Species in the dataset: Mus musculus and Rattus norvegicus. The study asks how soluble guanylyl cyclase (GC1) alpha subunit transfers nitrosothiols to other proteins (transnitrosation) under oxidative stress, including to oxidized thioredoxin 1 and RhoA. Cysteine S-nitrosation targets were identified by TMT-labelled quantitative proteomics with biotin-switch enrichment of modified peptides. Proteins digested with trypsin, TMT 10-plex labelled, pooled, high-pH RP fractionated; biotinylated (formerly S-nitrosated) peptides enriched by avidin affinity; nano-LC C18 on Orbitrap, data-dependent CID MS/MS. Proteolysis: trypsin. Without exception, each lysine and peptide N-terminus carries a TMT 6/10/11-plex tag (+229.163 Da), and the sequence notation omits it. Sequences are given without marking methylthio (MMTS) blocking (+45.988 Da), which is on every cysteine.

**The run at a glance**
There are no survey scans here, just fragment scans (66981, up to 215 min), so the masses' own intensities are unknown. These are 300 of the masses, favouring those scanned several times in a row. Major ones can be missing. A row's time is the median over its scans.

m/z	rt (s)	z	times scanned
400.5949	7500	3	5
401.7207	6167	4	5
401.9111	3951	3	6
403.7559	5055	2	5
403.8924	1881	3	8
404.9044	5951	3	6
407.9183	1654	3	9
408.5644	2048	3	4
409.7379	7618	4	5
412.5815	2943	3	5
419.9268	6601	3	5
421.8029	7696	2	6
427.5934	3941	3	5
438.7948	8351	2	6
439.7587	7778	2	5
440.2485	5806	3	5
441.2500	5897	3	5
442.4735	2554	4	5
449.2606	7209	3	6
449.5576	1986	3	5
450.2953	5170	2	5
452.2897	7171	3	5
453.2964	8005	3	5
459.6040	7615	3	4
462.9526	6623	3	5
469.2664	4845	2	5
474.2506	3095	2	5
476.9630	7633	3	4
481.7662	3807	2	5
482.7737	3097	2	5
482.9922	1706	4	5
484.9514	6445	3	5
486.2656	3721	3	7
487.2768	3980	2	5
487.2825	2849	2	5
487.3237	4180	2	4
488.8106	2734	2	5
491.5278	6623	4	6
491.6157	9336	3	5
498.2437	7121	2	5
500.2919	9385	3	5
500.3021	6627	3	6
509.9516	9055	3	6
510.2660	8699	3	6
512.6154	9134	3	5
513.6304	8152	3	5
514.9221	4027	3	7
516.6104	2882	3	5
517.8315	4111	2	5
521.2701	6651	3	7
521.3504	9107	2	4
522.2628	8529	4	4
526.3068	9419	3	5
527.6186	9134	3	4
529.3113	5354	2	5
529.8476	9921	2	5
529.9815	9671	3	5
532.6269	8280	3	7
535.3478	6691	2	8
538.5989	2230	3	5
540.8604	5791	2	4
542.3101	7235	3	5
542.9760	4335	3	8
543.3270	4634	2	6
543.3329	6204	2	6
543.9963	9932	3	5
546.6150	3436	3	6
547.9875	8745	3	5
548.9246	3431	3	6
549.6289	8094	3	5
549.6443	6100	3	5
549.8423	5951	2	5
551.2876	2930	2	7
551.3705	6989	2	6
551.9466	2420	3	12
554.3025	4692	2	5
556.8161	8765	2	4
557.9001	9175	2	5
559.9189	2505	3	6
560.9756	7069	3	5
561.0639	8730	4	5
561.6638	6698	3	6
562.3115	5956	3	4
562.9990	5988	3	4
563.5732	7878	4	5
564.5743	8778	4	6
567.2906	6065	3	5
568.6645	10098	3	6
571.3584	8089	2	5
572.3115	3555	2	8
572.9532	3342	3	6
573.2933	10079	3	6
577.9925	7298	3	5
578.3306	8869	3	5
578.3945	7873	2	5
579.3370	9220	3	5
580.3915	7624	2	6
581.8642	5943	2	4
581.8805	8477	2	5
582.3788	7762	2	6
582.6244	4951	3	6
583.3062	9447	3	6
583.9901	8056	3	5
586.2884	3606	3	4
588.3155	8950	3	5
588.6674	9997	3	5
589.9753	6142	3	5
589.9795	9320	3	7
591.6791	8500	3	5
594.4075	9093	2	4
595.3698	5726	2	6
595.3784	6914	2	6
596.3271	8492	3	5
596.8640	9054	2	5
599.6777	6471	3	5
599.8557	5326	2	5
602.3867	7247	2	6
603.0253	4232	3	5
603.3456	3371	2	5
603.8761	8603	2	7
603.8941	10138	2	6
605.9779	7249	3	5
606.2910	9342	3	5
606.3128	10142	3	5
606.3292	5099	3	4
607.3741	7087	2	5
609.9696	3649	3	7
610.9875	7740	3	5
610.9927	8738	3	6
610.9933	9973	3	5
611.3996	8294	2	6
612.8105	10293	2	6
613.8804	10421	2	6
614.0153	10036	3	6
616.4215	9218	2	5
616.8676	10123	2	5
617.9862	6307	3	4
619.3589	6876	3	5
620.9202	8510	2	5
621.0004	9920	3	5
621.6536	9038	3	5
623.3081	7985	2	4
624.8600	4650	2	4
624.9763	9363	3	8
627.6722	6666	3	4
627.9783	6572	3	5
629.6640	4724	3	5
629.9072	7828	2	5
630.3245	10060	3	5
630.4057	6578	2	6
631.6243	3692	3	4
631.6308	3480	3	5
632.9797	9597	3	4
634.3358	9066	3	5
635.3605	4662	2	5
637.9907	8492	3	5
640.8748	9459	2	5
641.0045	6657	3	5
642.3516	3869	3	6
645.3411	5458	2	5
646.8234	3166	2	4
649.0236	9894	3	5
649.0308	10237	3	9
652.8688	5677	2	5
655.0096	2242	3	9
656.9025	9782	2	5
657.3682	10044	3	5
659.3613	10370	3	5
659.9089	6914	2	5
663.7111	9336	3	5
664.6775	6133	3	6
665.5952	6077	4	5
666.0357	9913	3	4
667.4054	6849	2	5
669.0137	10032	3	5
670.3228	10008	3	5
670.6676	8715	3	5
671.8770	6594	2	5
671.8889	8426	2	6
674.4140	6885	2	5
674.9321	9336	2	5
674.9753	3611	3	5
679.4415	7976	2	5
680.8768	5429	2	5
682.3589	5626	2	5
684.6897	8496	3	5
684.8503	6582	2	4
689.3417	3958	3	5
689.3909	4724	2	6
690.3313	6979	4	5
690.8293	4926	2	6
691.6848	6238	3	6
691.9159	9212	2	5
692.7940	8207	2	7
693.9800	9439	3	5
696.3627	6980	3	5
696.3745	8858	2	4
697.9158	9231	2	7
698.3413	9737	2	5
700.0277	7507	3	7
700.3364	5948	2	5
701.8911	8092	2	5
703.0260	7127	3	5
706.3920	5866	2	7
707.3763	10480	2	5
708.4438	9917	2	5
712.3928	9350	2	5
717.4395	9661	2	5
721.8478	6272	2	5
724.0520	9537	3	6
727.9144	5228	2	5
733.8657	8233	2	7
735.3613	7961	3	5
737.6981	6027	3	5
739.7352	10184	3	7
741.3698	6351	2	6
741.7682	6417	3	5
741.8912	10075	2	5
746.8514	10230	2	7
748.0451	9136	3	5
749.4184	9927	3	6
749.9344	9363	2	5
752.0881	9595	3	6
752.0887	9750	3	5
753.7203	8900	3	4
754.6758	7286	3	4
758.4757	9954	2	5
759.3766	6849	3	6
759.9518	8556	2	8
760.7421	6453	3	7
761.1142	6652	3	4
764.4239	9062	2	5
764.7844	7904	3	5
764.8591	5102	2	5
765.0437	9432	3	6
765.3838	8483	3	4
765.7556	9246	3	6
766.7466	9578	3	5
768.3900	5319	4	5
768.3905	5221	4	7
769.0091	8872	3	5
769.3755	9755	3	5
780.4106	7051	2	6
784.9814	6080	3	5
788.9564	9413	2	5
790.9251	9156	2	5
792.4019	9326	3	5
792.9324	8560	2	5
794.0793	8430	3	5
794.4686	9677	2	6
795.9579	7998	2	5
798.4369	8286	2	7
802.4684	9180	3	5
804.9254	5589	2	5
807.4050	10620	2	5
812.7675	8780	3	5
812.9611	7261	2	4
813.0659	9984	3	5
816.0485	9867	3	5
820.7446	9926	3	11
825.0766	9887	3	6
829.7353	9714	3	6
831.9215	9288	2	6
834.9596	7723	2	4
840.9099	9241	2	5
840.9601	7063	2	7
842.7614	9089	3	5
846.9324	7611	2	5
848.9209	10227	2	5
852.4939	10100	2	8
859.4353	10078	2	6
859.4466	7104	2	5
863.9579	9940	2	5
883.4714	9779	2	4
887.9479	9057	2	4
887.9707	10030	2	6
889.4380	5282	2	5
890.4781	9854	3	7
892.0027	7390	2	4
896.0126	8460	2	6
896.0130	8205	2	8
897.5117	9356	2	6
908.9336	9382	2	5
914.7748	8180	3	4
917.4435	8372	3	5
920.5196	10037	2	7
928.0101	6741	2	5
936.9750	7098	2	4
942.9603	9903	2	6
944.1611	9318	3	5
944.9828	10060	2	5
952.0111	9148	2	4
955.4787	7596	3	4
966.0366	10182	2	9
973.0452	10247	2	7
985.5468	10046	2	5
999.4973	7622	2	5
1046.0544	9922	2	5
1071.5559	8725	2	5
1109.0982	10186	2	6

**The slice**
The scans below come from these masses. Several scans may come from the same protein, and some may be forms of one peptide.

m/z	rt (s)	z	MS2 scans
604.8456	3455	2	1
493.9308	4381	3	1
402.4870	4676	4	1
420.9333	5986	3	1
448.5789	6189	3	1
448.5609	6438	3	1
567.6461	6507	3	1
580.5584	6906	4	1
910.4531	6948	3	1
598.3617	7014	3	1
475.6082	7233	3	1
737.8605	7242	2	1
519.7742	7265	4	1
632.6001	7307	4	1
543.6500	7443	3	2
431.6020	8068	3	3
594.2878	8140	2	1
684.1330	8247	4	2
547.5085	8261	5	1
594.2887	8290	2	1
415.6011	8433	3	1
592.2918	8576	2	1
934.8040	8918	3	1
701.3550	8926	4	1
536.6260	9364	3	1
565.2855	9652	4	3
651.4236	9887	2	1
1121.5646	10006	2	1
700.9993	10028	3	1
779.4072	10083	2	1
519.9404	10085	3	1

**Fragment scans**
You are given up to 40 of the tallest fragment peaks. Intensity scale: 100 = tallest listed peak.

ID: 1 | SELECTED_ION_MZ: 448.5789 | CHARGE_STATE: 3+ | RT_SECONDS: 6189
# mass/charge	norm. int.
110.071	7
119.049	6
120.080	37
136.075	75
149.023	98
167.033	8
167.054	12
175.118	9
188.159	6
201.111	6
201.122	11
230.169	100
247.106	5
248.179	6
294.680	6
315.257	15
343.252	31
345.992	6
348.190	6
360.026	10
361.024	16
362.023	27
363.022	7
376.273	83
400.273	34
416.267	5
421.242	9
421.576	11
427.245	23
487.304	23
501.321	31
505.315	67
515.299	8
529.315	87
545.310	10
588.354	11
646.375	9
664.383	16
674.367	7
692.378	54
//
Matches:
  LGEYM(+15.99)EK (confidence 99%)
Source protein: Protein Niban 2 (Niban2, B4F7E8, Rattus norvegicus)
Fragment matches: 136.075 imm(Y); 230.169 whole tag; 315.257 a_1; 343.252 b_1; 376.273 y_1; 400.273 b_2; 427.245 p-CH4SO 3+; 487.304 y_2-H2O; 501.321 a_3; 505.315 y_2; 529.315 b_3; 588.354 y_3-CH4SO; 664.383 a_4; 674.367 b_4-H2O; 692.378 b_4

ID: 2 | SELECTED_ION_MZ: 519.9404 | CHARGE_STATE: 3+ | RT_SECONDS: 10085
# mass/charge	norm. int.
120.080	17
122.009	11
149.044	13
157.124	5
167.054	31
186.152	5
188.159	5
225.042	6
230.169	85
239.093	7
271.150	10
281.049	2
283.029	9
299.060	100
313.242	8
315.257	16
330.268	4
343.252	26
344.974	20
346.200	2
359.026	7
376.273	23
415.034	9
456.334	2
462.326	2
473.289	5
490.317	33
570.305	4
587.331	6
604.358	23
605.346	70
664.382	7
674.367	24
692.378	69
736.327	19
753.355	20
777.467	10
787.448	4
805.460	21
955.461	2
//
Matches:
  LFDSICNNK (confidence 99%)
Source protein: Guanine nucleotide-binding protein G(o) subunit alpha (Gnao1, P59215, Rattus norvegicus) (or a close relative)
Fragment matches: 120.080 imm(F); 230.169 whole tag; 315.257 a_1; 343.252 b_1; 376.273 y_1; 462.326 a_2; 473.289 y_2-NH3; 490.317 b_2; 587.331 b_3-H2O; 604.358 y_3; 605.346 b_3; 664.382 a_4; 674.367 b_4-H2O; 692.378 b_4; 736.327 y_4-NH3; 753.355 y_4; 777.467 a_5; 787.448 b_5-H2O; 805.460 b_5

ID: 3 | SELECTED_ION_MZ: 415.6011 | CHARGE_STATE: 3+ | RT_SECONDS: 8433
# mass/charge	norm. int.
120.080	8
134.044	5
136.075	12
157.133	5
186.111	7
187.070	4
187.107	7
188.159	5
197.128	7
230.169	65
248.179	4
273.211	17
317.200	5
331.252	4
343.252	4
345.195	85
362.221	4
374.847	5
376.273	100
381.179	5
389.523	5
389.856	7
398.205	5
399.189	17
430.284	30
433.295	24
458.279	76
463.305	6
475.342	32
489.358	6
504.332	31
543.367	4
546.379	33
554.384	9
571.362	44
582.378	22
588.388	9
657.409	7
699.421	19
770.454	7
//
Matches:
  DILQAVK (confidence 99%)
Source protein: Protein Niban 2 (Niban2, B4F7E8, Rattus norvegicus)
Fragment matches: 230.169 whole tag; 317.200 a_1; 345.195 b_1; 376.273 y_1; 430.284 a_2; 458.279 b_2; 475.342 y_2; 543.367 a_3; 546.379 y_3; 571.362 b_3; 657.409 y_4-NH3; 699.421 b_4; 770.454 b_5

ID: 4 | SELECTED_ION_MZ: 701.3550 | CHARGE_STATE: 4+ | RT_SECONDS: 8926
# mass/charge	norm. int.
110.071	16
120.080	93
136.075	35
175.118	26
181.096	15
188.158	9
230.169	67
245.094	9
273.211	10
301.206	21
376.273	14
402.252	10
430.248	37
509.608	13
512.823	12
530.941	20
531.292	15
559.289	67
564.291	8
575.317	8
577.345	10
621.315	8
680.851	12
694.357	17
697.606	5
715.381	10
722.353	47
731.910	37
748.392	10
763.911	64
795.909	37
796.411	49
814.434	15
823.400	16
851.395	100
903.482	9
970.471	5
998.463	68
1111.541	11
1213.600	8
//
Matches:
  AEEYEFLTPM(+15.99)EEAPKGM(+15.99)LAR (confidence 90%)
Source protein: Rho GDP-dissociation inhibitor 1 (Arhgdia, Q5XI73, Rattus norvegicus)
Fragment matches: 120.080 imm(F); 136.075 imm(Y); 175.118 y_1; 230.169 whole tag; 245.094 int PM(+15.99); 273.211 a_1; 301.206 b_1; 402.252 a_2; 430.248 b_2; 530.941 y_12 3+; 531.292 a_3; 559.289 b_3; 694.357 y_16 3+; 722.353 b_4; 763.911 y_12-CH4SO 2+; 795.909 y_12 2+; 796.411 y_12 2+ isotope; 823.400 a_5; 851.395 b_5; 970.471 a_6; 998.463 b_6; 1111.541 b_7

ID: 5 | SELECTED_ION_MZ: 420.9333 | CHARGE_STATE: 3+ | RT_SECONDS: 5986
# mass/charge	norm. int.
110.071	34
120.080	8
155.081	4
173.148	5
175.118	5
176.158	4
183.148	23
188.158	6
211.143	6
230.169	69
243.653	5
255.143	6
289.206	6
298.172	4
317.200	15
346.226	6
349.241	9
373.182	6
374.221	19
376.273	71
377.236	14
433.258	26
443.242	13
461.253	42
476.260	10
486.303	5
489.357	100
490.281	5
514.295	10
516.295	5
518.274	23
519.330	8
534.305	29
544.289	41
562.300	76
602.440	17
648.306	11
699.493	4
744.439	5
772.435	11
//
Matches:
  SGSTPILK (confidence 99%)
Source protein: Protein Niban 2 (Niban2, B4F7E8, Rattus norvegicus)
Fragment matches: 183.148 int PI-CO; 211.143 int PI; 230.169 whole tag; 289.206 a_1; 317.200 b_1; 346.226 a_2; 374.221 b_2; 376.273 y_1; 433.258 a_3; 443.242 b_3-H2O; 461.253 b_3; 489.357 y_2; 534.305 a_4; 544.289 b_4-H2O; 562.300 b_4; 602.440 y_3; 699.493 y_4; 744.439 a_6; 772.435 b_6

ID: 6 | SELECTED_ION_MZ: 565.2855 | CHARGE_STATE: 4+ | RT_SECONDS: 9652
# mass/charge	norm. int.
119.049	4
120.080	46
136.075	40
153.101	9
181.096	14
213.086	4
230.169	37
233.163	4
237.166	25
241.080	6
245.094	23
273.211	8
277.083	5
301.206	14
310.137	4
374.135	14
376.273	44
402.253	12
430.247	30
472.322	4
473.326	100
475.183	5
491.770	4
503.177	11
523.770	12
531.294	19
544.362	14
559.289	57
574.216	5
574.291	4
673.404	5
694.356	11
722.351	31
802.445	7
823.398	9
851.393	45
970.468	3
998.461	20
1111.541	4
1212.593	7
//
Compared with scan 4, the neutral mass is about 544.28 Da lighter. The peaks in common include scan 4's b_1, b_2, b_3, b_4, b_5, b_6 and b_7. Moved by the same mass, divided by the ion's charge: that scan's y_12 2+ to 523.770 (y_7 2+ here).
Matches:
  AEEYEFLTPM(+15.99)EEAPK (confidence 99%)
Source protein: Rho GDP-dissociation inhibitor 1 (Arhgdia, Q5XI73, Rattus norvegicus)
Fragment matches: 120.080 imm(F); 136.075 imm(Y); 230.169 whole tag; 237.166 y_2 2+; 245.094 int PM(+15.99); 273.211 a_1; 277.083 int M(+15.99)E; 301.206 b_1; 374.135 int PM(+15.99)E; 376.273 y_1; 402.253 a_2; 430.247 b_2; 473.326 y_2; 475.183 int TPM(+15.99)E; 491.770 y_7-CH4SO 2+; 503.177 int PM(+15.99)EE; 523.770 y_7 2+; 531.294 a_3; 544.362 y_3; 559.289 b_3; 574.216 int PM(+15.99)EEA; 574.291 y_8 2+; 673.404 y_4; 694.356 a_4; 722.351 b_4; 802.445 y_5; 823.398 a_5; 851.393 b_5; 970.468 a_6; 998.461 b_6; 1111.541 b_7; 1212.593 b_8

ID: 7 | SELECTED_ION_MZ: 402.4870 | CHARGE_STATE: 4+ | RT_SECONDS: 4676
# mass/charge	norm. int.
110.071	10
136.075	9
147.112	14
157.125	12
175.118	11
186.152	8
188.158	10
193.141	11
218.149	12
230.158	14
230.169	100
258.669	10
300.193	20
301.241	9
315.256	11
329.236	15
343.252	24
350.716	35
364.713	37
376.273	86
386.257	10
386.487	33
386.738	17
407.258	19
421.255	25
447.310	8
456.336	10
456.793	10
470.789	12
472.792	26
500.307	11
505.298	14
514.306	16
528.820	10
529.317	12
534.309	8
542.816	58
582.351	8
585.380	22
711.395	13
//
Matches:
  VNREIVSGM(+15.99)K (confidence 99%)
Source protein: Rho GDP-dissociation inhibitor 1 (Arhgdia, Q5XI73, Rattus norvegicus)
Fragment matches: 230.169 whole tag; 300.193 b_3 2+; 301.241 a_1; 329.236 b_1; 364.713 b_4 2+; 376.273 y_1; 386.487 p-CH4SO 4+; 386.738 p-CH4SO 4+ isotope; 421.255 b_5 2+; 470.789 b_6 2+; 505.298 b_7-H2O 2+; 514.306 b_7 2+; 542.816 b_8 2+; 582.351 b_3-NH3; 711.395 b_4-NH3

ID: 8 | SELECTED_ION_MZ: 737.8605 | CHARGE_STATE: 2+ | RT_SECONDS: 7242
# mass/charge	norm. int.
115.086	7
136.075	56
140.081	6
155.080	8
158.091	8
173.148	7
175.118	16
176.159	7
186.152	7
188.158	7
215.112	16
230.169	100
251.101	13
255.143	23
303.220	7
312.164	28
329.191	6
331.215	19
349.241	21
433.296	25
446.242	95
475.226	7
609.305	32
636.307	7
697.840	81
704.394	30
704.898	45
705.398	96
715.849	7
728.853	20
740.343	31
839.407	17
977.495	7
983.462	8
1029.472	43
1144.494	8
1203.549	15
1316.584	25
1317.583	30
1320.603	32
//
Matches:
  TDYMVGSYGPR (confidence 99%)
Source protein: Rho GDP-dissociation inhibitor 1 (Arhgdia, Q5XI73, Rattus norvegicus)
Fragment matches: 136.075 imm(Y); 155.080 int GP; 158.091 y_1-NH3; 175.118 y_1; 230.169 whole tag; 251.101 int SY; 255.143 y_2-NH3; 303.220 a_1; 312.164 y_3-NH3; 329.191 y_3; 331.215 b_1; 446.242 b_2; 475.226 y_4-NH3; 609.305 b_3; 636.307 y_6; 728.853 p-H2O 2+; 740.343 b_4; 839.407 b_5; 983.462 b_7; 1029.472 y_9; 1144.494 y_10; 1203.549 b_9

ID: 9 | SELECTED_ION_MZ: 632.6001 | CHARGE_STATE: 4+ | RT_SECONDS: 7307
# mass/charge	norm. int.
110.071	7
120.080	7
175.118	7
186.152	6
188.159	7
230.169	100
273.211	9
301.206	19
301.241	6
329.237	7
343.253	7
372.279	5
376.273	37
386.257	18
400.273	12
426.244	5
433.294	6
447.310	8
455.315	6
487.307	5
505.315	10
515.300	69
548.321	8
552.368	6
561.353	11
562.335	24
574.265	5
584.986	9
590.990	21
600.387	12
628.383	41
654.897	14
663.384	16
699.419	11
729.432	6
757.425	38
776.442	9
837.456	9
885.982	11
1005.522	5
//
Matches:
  AVDLEPPKPSDQETGEK (confidence 99%)
Source protein: Protein Niban 2 (Niban2, B4F7E8, Rattus norvegicus)
Fragment matches: 230.169 whole tag; 273.211 a_1; 301.206 b_1; 372.279 a_2; 376.273 y_1; 400.273 b_2; 455.315 int PK; 487.307 a_3; 505.315 y_2; 515.300 b_3; 552.368 int PPK; 562.335 y_3; 590.990 y_12 3+; 600.387 a_4; 628.383 b_4; 654.897 b_8 2+; 663.384 y_4; 729.432 a_5; 757.425 b_5; 837.456 y_11 2+; 885.982 y_12 2+

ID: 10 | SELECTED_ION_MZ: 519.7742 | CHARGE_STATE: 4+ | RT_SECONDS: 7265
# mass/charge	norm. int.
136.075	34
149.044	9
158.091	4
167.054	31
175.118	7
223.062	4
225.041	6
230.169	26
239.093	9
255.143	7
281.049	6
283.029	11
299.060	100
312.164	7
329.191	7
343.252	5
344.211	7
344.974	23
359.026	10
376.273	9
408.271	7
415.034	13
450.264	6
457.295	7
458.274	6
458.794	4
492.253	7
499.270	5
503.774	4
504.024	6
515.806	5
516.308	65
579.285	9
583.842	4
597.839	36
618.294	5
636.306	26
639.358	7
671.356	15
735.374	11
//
Relative to scan 8, the neutral mass is about 601.36 Da heavier. The peaks in common include scan 8's y_1, y_3 and y_6.
Matches:
  IDKTDYM(+15.99)VGSYGPR (confidence 99%)
Source protein: Rho GDP-dissociation inhibitor 1 (Arhgdia, Q5XI73, Rattus norvegicus)
Fragment matches: 136.075 imm(Y); 158.091 y_1-NH3; 175.118 y_1; 230.169 whole tag; 255.143 y_2-NH3; 312.164 y_3-NH3; 329.191 y_3; 343.252 b_1; 408.271 b_3 2+; 458.274 b_2; 458.794 b_4 2+; 492.253 y_4; 503.774 p-CH4SO 4+; 504.024 p-CH4SO 4+ isotope; 516.308 b_5 2+; 579.285 y_5; 597.839 b_6 2+; 618.294 y_6-H2O; 636.306 y_6; 671.356 b_7 2+; 735.374 y_7

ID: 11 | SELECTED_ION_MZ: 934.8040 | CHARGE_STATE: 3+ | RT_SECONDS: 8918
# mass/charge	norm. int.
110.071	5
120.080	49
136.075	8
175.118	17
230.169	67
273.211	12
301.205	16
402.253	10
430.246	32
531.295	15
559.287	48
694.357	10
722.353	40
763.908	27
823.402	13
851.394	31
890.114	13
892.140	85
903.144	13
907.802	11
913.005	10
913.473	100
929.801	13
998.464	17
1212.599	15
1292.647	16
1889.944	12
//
Same neutral mass as scan 4, in a different charge state and at about the same time. The peaks in common include scan 4's b_1, b_2, b_3, b_4, b_5, b_6 and y_1.
Matches:
  AEEYEFLTPM(+15.99)EEAPKGM(+15.99)LAR (confidence 90%)
Source protein: Rho GDP-dissociation inhibitor 1 (Arhgdia, Q5XI73, Rattus norvegicus)
Fragment matches: 120.080 imm(F); 136.075 imm(Y); 175.118 y_1; 230.169 whole tag; 273.211 a_1; 301.205 b_1; 402.253 a_2; 430.246 b_2; 531.295 a_3; 559.287 b_3; 694.357 a_4; 722.353 b_4; 823.402 a_5; 851.394 b_5; 913.473 p-CH4SO 3+; 998.464 b_6; 1212.599 b_8

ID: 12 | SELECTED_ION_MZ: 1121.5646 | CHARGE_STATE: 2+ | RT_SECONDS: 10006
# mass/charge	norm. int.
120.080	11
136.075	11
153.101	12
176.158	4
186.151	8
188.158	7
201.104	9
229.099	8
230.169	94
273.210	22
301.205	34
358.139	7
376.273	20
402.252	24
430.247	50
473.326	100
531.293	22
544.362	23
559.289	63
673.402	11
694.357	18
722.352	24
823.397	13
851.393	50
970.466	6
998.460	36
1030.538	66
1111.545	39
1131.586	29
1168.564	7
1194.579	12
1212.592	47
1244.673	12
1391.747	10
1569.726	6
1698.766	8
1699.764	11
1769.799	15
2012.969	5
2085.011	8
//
Compared with scan 6, the neutral mass is about 16.00 Da lighter. Shared peaks include scan 6's b_5, b_6, b_7, b_8, y_1, y_2, y_3 and y_4.
Matches:
  AEEYEFLTPMEEAPK (confidence 99%)
Source protein: Rho GDP-dissociation inhibitor 1 (Arhgdia, Q5XI73, Rattus norvegicus)
Fragment matches: 120.080 imm(F); 136.075 imm(Y); 201.104 int PM-CO; 229.099 int PM; 230.169 whole tag; 273.210 a_1; 301.205 b_1; 358.139 int PME; 376.273 y_1; 402.252 a_2; 430.247 b_2; 473.326 y_2; 531.293 a_3; 544.362 y_3; 559.289 b_3; 673.402 y_4; 694.357 a_4; 722.352 b_4; 823.397 a_5; 851.393 b_5; 970.466 a_6; 998.460 b_6; 1030.538 y_7; 1111.545 b_7; 1131.586 y_8; 1194.579 b_8-H2O; 1212.592 b_8; 1244.673 y_9; 1391.747 y_10; 1569.726 b_11; 1698.766 b_12; 1699.764 b_12 isotope; 1769.799 b_13

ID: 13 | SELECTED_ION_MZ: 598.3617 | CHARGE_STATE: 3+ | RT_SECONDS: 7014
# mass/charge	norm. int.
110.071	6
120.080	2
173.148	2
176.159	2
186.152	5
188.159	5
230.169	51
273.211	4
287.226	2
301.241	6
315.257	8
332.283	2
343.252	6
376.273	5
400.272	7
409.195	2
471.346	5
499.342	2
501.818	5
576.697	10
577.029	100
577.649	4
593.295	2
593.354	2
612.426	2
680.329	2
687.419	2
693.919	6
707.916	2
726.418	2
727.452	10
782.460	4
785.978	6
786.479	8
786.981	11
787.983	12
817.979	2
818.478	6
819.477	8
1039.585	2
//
Matches:
  IGVLDEGKM(+15.99)K (confidence 90%)
Source protein: Small ribosomal subunit protein uS4 (Rps9, P29314, Rattus norvegicus)
Fragment matches: 230.169 whole tag; 315.257 a_1; 343.252 b_1; 376.273 y_1; 400.272 b_2; 471.346 a_3; 499.342 b_3; 577.029 p-CH4SO 3+; 612.426 b_4; 727.452 b_5

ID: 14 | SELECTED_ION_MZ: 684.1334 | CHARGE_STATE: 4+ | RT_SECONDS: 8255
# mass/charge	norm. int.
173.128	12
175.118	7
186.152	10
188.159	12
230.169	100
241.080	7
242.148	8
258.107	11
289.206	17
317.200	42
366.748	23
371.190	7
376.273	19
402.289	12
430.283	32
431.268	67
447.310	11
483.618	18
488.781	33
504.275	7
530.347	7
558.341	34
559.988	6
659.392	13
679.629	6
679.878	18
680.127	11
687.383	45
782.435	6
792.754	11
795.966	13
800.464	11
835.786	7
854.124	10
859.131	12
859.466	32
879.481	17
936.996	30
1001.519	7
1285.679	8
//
Matches:
  SIQEIQELDKDDESLRK (confidence 99%)
Source protein: Rho GDP-dissociation inhibitor 1 (Arhgdia, Q5XI73, Rattus norvegicus)
Fragment matches: 230.169 whole tag; 242.148 int IQ; 258.107 int QE; 289.206 a_1; 317.200 b_1; 366.748 y_4 2+; 371.190 int IQE; 376.273 y_1; 402.289 a_2; 430.283 b_2; 431.268 y_5 2+; 483.618 y_8 3+; 488.781 y_6 2+; 530.347 a_3; 558.341 b_3; 659.392 a_4; 679.629 p-H2O 4+; 679.878 p-NH3 4+; 680.127 p-NH3 4+ isotope; 687.383 b_4; 782.435 y_9 2+; 800.464 b_5; 879.481 b_11 2+; 936.996 b_12 2+; 1001.519 b_13 2+; 1285.679 b_9

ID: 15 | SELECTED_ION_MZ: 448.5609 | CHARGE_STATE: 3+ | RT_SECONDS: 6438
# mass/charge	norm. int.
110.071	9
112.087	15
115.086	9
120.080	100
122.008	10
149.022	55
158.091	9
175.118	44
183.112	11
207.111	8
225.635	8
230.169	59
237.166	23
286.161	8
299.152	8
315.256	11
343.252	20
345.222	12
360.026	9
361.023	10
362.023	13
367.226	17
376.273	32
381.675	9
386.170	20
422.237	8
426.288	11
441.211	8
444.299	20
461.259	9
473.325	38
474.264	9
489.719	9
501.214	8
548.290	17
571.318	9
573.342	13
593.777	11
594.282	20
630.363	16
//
Matches:
  LTEGCSFRR (confidence 99%)
Source protein: Small ribosomal subunit protein eS27 (Rps27, Q71TY3, Rattus norvegicus) (or a close relative)
Fragment matches: 112.087 imm(R-NH3); 120.080 imm(F); 158.091 y_1-NH3; 175.118 y_1; 230.169 whole tag; 315.256 a_1; 343.252 b_1; 386.170 y_6 2+; 426.288 b_2-H2O; 444.299 b_2; 461.259 y_3-NH3; 501.214 y_8 2+; 548.290 y_4-NH3; 573.342 b_3; 630.363 b_4

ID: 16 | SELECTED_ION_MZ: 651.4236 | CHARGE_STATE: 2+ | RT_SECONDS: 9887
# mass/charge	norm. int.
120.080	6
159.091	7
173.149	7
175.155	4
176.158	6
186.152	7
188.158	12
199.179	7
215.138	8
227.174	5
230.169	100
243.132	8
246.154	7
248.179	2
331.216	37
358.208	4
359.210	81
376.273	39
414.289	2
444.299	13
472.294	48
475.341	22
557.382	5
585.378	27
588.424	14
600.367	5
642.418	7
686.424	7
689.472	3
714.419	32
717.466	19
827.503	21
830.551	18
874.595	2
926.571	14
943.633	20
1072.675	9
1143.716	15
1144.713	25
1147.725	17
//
Matches:
  ELLEIVK (confidence 99%)
Source protein: S-adenosylmethionine synthase isoform type-2 (Mat2a, P18298, Rattus norvegicus)
Fragment matches: 199.179 int LL-CO; 215.138 int LE-CO; 227.174 int LL; 230.169 whole tag; 243.132 int LE; 331.216 a_1; 359.210 b_1; 376.273 y_1; 444.299 a_2; 472.294 b_2; 475.341 y_2; 557.382 a_3; 585.378 b_3; 588.424 y_3; 642.418 p-H2O 2+; 686.424 a_4; 714.419 b_4; 717.466 y_4; 827.503 b_5; 830.551 y_5; 926.571 b_6; 943.633 y_6

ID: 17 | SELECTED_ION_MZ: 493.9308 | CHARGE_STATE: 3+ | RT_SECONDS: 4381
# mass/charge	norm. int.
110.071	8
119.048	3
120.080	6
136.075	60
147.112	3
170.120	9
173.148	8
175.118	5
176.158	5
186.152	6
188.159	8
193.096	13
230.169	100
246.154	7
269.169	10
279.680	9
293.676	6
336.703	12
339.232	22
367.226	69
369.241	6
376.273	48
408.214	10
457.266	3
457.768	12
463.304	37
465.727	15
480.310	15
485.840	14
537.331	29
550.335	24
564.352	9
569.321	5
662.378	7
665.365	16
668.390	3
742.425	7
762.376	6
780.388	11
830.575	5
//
Matches:
  HIGYDDSSK (confidence 99%)
Source protein: S-adenosylmethionine synthase isoform type-2 (Mat2a, P18298, Rattus norvegicus)
Fragment matches: 110.071 imm(H); 136.075 imm(Y); 230.169 whole tag; 269.169 b_3 2+; 339.232 a_1; 367.226 b_1; 376.273 y_1; 408.214 b_5 2+; 463.304 y_2; 465.727 b_6 2+; 480.310 b_2; 537.331 b_3; 550.335 y_3; 665.365 y_4; 762.376 y_5-H2O; 780.388 y_5

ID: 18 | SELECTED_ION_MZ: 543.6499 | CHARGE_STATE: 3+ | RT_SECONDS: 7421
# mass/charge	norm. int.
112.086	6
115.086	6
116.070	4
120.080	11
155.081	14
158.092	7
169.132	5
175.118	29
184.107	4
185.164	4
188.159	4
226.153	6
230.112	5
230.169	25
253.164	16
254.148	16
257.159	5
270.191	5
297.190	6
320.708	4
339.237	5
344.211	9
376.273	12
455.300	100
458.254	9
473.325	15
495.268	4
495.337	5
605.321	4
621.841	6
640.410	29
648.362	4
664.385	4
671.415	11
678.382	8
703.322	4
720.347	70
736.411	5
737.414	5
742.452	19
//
Matches:
  NNFDLRPGVIVR (confidence 99%)
Source protein: S-adenosylmethionine synthase isoform type-2 (Mat2a, P18298, Rattus norvegicus)
Fragment matches: 112.086 imm(R-NH3); 120.080 imm(F); 155.081 int PG; 158.092 y_1-NH3; 175.118 y_1; 230.169 whole tag; 254.148 int PGV; 257.159 y_2-NH3; 270.191 int LR; 320.708 y_6 2+; 344.211 b_1; 455.300 y_8 2+; 458.254 b_2; 495.268 b_6 2+; 605.321 b_3; 621.841 b_9 2+; 640.410 y_6; 678.382 b_10 2+; 703.322 b_4-NH3; 720.347 b_4

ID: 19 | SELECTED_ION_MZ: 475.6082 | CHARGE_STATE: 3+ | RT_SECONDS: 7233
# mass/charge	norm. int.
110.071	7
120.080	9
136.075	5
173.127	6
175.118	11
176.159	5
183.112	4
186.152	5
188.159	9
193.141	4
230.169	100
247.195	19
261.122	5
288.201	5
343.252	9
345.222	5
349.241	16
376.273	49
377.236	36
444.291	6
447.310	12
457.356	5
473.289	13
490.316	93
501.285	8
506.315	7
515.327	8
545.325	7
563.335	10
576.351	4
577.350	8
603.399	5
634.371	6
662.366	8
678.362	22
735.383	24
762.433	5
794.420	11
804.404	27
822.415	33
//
Matches:
  FVSDGSINK (confidence 99%)
Source protein: Tolloid-like protein 2 (Tll2, Q9WVM6, Mus musculus) (or a close relative)
Fragment matches: 120.080 imm(F); 230.169 whole tag; 349.241 a_1; 376.273 y_1; 377.236 b_1; 473.289 y_2-NH3; 490.316 y_2; 545.325 b_3-H2O; 563.335 b_3; 603.399 y_3; 678.362 b_4; 735.383 b_5; 794.420 a_6; 804.404 b_6-H2O; 822.415 b_6

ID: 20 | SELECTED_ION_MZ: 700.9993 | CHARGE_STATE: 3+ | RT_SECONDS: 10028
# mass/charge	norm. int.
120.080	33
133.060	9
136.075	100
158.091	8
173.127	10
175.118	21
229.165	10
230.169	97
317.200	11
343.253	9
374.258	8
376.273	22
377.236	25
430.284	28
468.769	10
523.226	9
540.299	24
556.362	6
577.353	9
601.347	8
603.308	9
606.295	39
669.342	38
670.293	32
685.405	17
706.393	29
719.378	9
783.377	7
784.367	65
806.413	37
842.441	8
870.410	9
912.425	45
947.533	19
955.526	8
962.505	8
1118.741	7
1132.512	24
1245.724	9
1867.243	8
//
Matches:
  FYEDQYGVSLFNSM(+15.99)R (confidence 99%)
Source protein: Protein Niban 2 (Niban2, B4F7E8, Rattus norvegicus)
Fragment matches: 120.080 imm(F); 136.075 imm(Y); 158.091 y_1-NH3; 175.118 y_1; 230.169 whole tag; 377.236 b_1; 523.226 y_4; 540.299 b_2; 606.295 y_5-CH4SO; 669.342 b_3; 670.293 y_5; 719.378 y_6-CH4SO; 783.377 y_6; 784.367 b_4; 806.413 y_7-CH4SO; 870.410 y_7; 912.425 b_5; 962.505 y_9-CH4SO; 1132.512 b_7

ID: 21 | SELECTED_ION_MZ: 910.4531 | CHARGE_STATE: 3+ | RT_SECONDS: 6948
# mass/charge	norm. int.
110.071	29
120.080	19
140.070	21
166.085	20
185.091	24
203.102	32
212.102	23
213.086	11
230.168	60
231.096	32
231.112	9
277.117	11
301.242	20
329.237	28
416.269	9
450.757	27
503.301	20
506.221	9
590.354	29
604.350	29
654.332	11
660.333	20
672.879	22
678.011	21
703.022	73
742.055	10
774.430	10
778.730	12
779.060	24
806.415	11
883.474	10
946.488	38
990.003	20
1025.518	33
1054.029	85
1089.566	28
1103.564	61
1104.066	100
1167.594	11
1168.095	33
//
Matches:
  VSSPGSRPPIHTTTEDSAGVQTEF (confidence 99%)
Source protein: Protein Niban 2 (Niban2, B4F7E8, Rattus norvegicus)
Fragment matches: 110.071 imm(H); 120.080 imm(F); 166.085 y_1; 185.091 int SP; 203.102 int TT; 213.086 int TE-H2O; 230.168 whole tag; 231.096 int TE; 277.117 y_2-H2O; 301.242 a_1; 329.237 b_1; 416.269 b_2; 450.757 b_7 2+; 503.301 b_3; 506.221 y_4-H2O; 604.350 b_10 2+; 672.879 b_11 2+; 883.474 b_7-NH3; 946.488 b_16 2+; 990.003 b_17 2+; 1025.518 b_18 2+; 1054.029 b_19 2+; 1103.564 b_20 2+; 1104.066 b_20 2+ isotope; 1167.594 b_21 2+

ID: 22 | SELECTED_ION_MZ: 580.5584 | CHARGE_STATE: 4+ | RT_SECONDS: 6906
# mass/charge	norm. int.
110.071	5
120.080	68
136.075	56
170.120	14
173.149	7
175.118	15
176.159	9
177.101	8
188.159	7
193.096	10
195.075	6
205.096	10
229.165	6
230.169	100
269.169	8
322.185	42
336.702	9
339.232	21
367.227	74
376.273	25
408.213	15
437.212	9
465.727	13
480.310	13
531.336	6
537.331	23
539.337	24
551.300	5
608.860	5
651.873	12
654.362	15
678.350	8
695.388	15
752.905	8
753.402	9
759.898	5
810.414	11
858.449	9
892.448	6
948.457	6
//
Against scan 17, the neutral mass is about 839.43 Da heavier. Shared peaks include that scan's b_1, b_2, b_3, b_3 2+, b_5 2+, b_6 2+ and y_1.
Matches:
  HIGYDDSSKGFDYK (confidence 99%)
Source protein: S-adenosylmethionine synthase isoform type-2 (Mat2a, P18298, Rattus norvegicus)
Fragment matches: 110.071 imm(H); 120.080 imm(F); 136.075 imm(Y); 177.101 int GF-CO; 205.096 int GF; 230.169 whole tag; 269.169 b_3 2+; 339.232 a_1; 367.227 b_1; 376.273 y_1; 408.213 b_5 2+; 465.727 b_6 2+; 480.310 b_2; 537.331 b_3; 539.337 y_2; 651.873 y_7 2+; 654.362 y_3; 695.388 y_8 2+; 752.905 y_9 2+; 753.402 y_9 2+ isotope; 759.898 b_10 2+; 810.414 y_10 2+; 858.449 y_5

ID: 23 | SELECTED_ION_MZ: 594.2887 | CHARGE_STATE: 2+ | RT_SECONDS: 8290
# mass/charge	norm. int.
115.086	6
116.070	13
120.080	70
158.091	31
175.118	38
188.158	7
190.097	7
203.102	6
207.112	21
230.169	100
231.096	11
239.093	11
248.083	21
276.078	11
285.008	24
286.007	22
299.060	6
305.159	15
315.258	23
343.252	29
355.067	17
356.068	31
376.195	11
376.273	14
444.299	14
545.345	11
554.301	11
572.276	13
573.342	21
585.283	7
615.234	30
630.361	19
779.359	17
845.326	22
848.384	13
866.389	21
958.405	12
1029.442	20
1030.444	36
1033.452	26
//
Against scan 15, the neutral mass is about 156.10 Da lighter. Shared peaks include scan 15's b_1, b_2, b_3, b_4 and y_1.
Matches:
  LTEGCSFR (confidence 99%)
Source protein: Small ribosomal subunit protein eS27 (Rps27, Q71TY3, Rattus norvegicus) (or a close relative)
Fragment matches: 120.080 imm(F); 158.091 y_1-NH3; 175.118 y_1; 203.102 int TE-CO; 230.169 whole tag; 231.096 int TE; 305.159 y_2-NH3; 315.258 a_1; 343.252 b_1; 444.299 b_2; 545.345 a_3; 573.342 b_3; 585.283 p-H2O 2+; 615.234 y_5; 630.361 b_4; 779.359 b_5; 845.326 y_7; 848.384 b_6-H2O; 866.389 b_6

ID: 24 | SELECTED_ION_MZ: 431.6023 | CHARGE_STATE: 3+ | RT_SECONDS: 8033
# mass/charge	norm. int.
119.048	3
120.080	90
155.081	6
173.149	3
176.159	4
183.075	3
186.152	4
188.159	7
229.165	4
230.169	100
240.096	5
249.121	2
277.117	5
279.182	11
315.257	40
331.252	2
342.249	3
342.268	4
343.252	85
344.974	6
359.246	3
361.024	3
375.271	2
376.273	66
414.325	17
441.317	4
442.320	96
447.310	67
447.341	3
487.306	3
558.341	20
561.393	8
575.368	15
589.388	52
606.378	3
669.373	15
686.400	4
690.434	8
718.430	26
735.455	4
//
Matches:
  LVFEQAK (confidence 99%)
Source protein: Protein Niban 2 (Niban2, B4F7E8, Rattus norvegicus)
Fragment matches: 120.080 imm(F); 230.169 whole tag; 249.121 int FE-CO; 277.117 int FE; 315.257 a_1; 343.252 b_1; 359.246 y_1-NH3; 376.273 y_1; 414.325 a_2; 442.320 b_2; 447.310 y_2; 558.341 y_3-NH3; 561.393 a_3; 575.368 y_3; 589.388 b_3; 686.400 y_4-H2O; 690.434 a_4; 718.430 b_4

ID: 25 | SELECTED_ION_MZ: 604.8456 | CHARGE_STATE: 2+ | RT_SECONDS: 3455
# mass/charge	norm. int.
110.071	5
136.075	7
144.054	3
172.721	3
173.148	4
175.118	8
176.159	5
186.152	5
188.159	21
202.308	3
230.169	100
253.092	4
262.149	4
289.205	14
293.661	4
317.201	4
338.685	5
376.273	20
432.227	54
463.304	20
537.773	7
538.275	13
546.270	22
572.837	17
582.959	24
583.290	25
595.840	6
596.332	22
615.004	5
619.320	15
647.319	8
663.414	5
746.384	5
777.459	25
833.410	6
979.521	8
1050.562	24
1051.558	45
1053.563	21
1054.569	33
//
Matches:
  SDNTVSK (confidence 99%)
Source protein: Tolloid-like protein 2 (Tll2, Q9WVM6, Mus musculus) (or a close relative)
Fragment matches: 230.169 whole tag; 289.205 a_1; 317.201 b_1; 376.273 y_1; 432.227 b_2; 463.304 y_2; 546.270 b_3; 595.840 p-H2O 2+; 596.332 p-NH3 2+; 619.320 a_4; 647.319 b_4; 663.414 y_4; 746.384 b_5; 777.459 y_5; 833.410 b_6

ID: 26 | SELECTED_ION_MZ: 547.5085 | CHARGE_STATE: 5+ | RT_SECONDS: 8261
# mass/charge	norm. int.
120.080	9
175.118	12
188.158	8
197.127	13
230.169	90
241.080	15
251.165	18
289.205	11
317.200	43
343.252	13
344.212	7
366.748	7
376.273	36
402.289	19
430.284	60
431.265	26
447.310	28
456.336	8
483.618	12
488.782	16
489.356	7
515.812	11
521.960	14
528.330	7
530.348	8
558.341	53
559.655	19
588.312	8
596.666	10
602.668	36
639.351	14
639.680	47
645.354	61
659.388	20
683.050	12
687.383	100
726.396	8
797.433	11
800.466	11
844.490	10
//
Same neutral mass as scan 14, at another charge and at about the same time. Recurring here: that scan's b_3, b_4, b_5, y_1, y_4 2+, y_5 2+, y_6 2+ and y_8 3+.
Matches:
  SIQEIQELDKDDESLRK (confidence 99%)
Source protein: Rho GDP-dissociation inhibitor 1 (Arhgdia, Q5XI73, Rattus norvegicus)
Fragment matches: 230.169 whole tag; 289.205 a_1; 317.200 b_1; 366.748 y_4 2+; 376.273 y_1; 402.289 a_2; 430.284 b_2; 431.265 y_5 2+; 483.618 y_8 3+; 488.782 y_6 2+; 521.960 y_9 3+; 530.348 a_3; 558.341 b_3; 559.655 y_10 3+; 588.312 int DKD; 602.668 y_11 3+; 645.354 y_12 3+; 659.388 a_4; 683.050 y_13 3+; 687.383 b_4; 800.466 b_5

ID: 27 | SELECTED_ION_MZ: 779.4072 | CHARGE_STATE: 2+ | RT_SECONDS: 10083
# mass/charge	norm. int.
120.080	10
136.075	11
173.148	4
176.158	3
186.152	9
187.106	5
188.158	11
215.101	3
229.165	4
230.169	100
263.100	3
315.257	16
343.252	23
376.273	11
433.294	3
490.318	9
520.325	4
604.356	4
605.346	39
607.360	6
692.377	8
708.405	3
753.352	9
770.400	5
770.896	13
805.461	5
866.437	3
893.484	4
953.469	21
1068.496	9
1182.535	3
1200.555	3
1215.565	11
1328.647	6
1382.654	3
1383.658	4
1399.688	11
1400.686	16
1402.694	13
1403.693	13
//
Same neutral mass as scan 2, at another charge and at about the same time. Shared peaks include scan 2's b_1, b_2, b_3, b_4, b_5, y_1, y_3 and y_4.
Matches:
  LFDSICNNK (confidence 99%)
Source protein: Guanine nucleotide-binding protein G(o) subunit alpha (Gnao1, P59215, Rattus norvegicus) (or a close relative)
Fragment matches: 120.080 imm(F); 230.169 whole tag; 263.100 int FD; 315.257 a_1; 343.252 b_1; 376.273 y_1; 490.318 b_2; 604.356 y_3; 605.346 b_3; 692.377 b_4; 753.352 y_4; 770.400 p-H2O 2+; 770.896 p-NH3 2+; 805.461 b_5; 866.437 y_5; 953.469 y_6; 1068.496 b_7; 1182.535 b_8; 1215.565 y_8

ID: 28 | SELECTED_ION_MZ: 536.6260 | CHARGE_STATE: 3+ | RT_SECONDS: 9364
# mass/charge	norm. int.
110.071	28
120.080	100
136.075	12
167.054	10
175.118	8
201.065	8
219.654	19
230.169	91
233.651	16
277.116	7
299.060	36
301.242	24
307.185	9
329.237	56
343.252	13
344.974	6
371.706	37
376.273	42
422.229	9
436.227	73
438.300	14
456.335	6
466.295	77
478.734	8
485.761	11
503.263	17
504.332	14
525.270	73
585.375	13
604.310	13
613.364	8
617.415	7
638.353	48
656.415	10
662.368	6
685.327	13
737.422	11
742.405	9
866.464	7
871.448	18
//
Matches:
  VHFEEVLCK (confidence 99%)
Source protein: Protein Niban 2 (Niban2, B4F7E8, Rattus norvegicus)
Fragment matches: 110.071 imm(H); 120.080 imm(F); 230.169 whole tag; 233.651 b_2 2+; 277.116 int FE; 301.242 a_1; 307.185 b_3 2+; 329.237 b_1; 371.706 b_4 2+; 376.273 y_1; 436.227 b_5 2+; 438.300 a_2; 466.295 b_2; 485.761 b_6 2+; 525.270 y_2; 613.364 b_3; 638.353 y_3; 737.422 y_4; 742.405 b_4; 866.464 y_5; 871.448 b_5

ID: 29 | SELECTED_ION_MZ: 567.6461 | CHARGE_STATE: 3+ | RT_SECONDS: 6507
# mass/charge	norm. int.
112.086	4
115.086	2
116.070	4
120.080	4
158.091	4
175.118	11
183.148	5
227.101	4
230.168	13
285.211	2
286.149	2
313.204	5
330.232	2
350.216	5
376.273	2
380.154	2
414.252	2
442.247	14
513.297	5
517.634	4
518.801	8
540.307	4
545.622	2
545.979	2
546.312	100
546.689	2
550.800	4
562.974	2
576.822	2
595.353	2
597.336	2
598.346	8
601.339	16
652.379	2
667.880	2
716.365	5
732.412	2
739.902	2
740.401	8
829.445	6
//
Matches:
  M(+15.99)EPLRLDGLQQR (confidence 90%)
Source protein: Protein Niban 2 (Niban2, B4F7E8, Rattus norvegicus)
Fragment matches: 112.086 imm(R-NH3); 158.091 y_1-NH3; 175.118 y_1; 230.168 whole tag; 286.149 y_2-NH3; 442.247 y_11 3+; 546.312 p-CH4SO 3+; 550.800 b_7 2+; 595.353 int PLRLD; 598.346 y_10 2+; 601.339 y_5; 652.379 b_4-CH4SO; 716.365 y_6; 829.445 y_7

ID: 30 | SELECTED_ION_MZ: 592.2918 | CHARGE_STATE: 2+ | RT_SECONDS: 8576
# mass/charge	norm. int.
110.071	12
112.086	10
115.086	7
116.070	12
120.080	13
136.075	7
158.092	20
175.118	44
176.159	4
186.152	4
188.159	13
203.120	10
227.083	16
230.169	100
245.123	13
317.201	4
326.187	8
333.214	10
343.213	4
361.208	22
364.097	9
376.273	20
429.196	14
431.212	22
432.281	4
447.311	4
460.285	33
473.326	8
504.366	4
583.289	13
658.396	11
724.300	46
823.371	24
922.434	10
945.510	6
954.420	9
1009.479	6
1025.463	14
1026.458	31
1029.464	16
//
Matches:
  MVCDVVSR (confidence 98%)
Source protein: Guanine nucleotide-binding protein G(o) subunit alpha (Gnao1, P59215, Rattus norvegicus)
Fragment matches: 112.086 imm(R-NH3); 158.092 y_1-NH3; 175.118 y_1; 230.169 whole tag; 245.123 y_2-NH3; 333.214 a_1; 361.208 b_1; 364.097 int VCD; 432.281 a_2; 583.289 p-H2O 2+; 724.300 b_4; 823.371 b_5; 922.434 b_6; 1009.479 b_7

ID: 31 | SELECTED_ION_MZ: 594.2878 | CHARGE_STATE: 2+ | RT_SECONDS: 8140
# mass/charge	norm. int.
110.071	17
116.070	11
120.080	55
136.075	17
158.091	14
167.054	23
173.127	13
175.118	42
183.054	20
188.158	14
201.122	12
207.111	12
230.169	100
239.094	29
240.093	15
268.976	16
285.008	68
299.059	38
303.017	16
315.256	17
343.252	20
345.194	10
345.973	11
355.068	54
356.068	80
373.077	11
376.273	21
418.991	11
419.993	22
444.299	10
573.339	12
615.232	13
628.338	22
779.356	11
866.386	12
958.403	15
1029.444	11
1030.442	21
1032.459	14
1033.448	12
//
The same precursor as scan 23, but 2 min earlier. Recurring here: scan 23's b_1, b_2, b_3, b_5, b_6, y_1 and y_5.
Matches:
  LTEGCSFR (confidence 99%)
Source protein: Small ribosomal subunit protein eS27 (Rps27, Q71TY3, Rattus norvegicus) (or a close relative)
Fragment matches: 120.080 imm(F); 158.091 y_1-NH3; 175.118 y_1; 230.169 whole tag; 315.256 a_1; 343.252 b_1; 444.299 b_2; 573.339 b_3; 615.232 y_5; 779.356 b_5; 866.386 b_6

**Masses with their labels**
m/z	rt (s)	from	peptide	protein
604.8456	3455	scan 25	SDNTVSK	Tll2 (or a close relative)
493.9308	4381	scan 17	HIGYDDSSK	Mat2a
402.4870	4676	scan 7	VNREIVSGM(+15.99)K	Arhgdia
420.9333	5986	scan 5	SGSTPILK	Niban2
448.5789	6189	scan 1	LGEYM(+15.99)EK	Niban2
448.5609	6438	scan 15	LTEGCSFRR	Rps27 (or a close relative)
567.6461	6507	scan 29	M(+15.99)EPLRLDGLQQR	Niban2
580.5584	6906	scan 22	HIGYDDSSKGFDYK	Mat2a
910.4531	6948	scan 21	VSSPGSRPPIHTTTEDSAGVQTEF	Niban2
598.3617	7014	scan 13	IGVLDEGKM(+15.99)K	Rps9
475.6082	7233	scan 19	FVSDGSINK	Tll2 (or a close relative)
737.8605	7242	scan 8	TDYMVGSYGPR	Arhgdia
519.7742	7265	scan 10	IDKTDYM(+15.99)VGSYGPR	Arhgdia
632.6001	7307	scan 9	AVDLEPPKPSDQETGEK	Niban2
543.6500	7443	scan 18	NNFDLRPGVIVR	Mat2a
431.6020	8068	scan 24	LVFEQAK	Niban2
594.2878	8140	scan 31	LTEGCSFR	Rps27 (or a close relative)
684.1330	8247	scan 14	SIQEIQELDKDDESLRK	Arhgdia
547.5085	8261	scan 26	SIQEIQELDKDDESLRK	Arhgdia
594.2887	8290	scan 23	LTEGCSFR	Rps27 (or a close relative)
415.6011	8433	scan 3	DILQAVK	Niban2
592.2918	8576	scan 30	MVCDVVSR	Gnao1
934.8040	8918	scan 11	AEEYEFLTPM(+15.99)EEAPKGM(+15.99)LAR	Arhgdia
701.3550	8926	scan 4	AEEYEFLTPM(+15.99)EEAPKGM(+15.99)LAR	Arhgdia
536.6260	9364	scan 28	VHFEEVLCK	Niban2
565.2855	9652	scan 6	AEEYEFLTPM(+15.99)EEAPK	Arhgdia
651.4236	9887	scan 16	ELLEIVK	Mat2a
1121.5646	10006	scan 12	AEEYEFLTPMEEAPK	Arhgdia
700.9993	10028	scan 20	FYEDQYGVSLFNSM(+15.99)R	Niban2
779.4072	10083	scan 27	LFDSICNNK	Gnao1 (or a close relative)
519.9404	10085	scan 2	LFDSICNNK	Gnao1 (or a close relative)

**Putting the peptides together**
- Scans 1, 3, 5, 9, 20, 21, 24, 28 and 29: 9 peptides of Protein Niban 2 (Niban2, B4F7E8, Rattus norvegicus). These scans cover residues 31-45, 146-153, 278-293, 385-391, 409-420, 548-554 and 707-747 of its 747 residues.
- Scans 2, 27 and 30: 2 peptides of Guanine nucleotide-binding protein G(o) subunit alpha (Gnao1, P59215, Rattus norvegicus). These scans cover residues 106-113 and 250-258 of its 354 residues. 1 of the peptides could also come from a close relative.
- Scans 4, 6, 7, 8, 10, 11, 12, 14 and 26: 6 peptides of Rho GDP-dissociation inhibitor 1 (Arhgdia, Q5XI73, Rattus norvegicus). These scans cover residues 34-50, 118-127 and 139-172 of its 204 residues.
- Scans 15, 23 and 31: 2 peptides of Small ribosomal subunit protein eS27 (Rps27, Q71TY3, Rattus norvegicus). These scans cover residues 73-81 of its 84 residues. Each could also come from a close relative.
- Scans 16, 17, 18 and 22: 4 peptides of S-adenosylmethionine synthase isoform type-2 (Mat2a, P18298, Rattus norvegicus). These scans cover residues 89-102 and 344-362 of its 395 residues.
- Scans 19 and 25: 2 peptides of Tolloid-like protein 2 (Tll2, Q9WVM6, Mus musculus). These scans cover residues 555-563 and 713-719 of its 1012 residues. Each could also come from a close relative.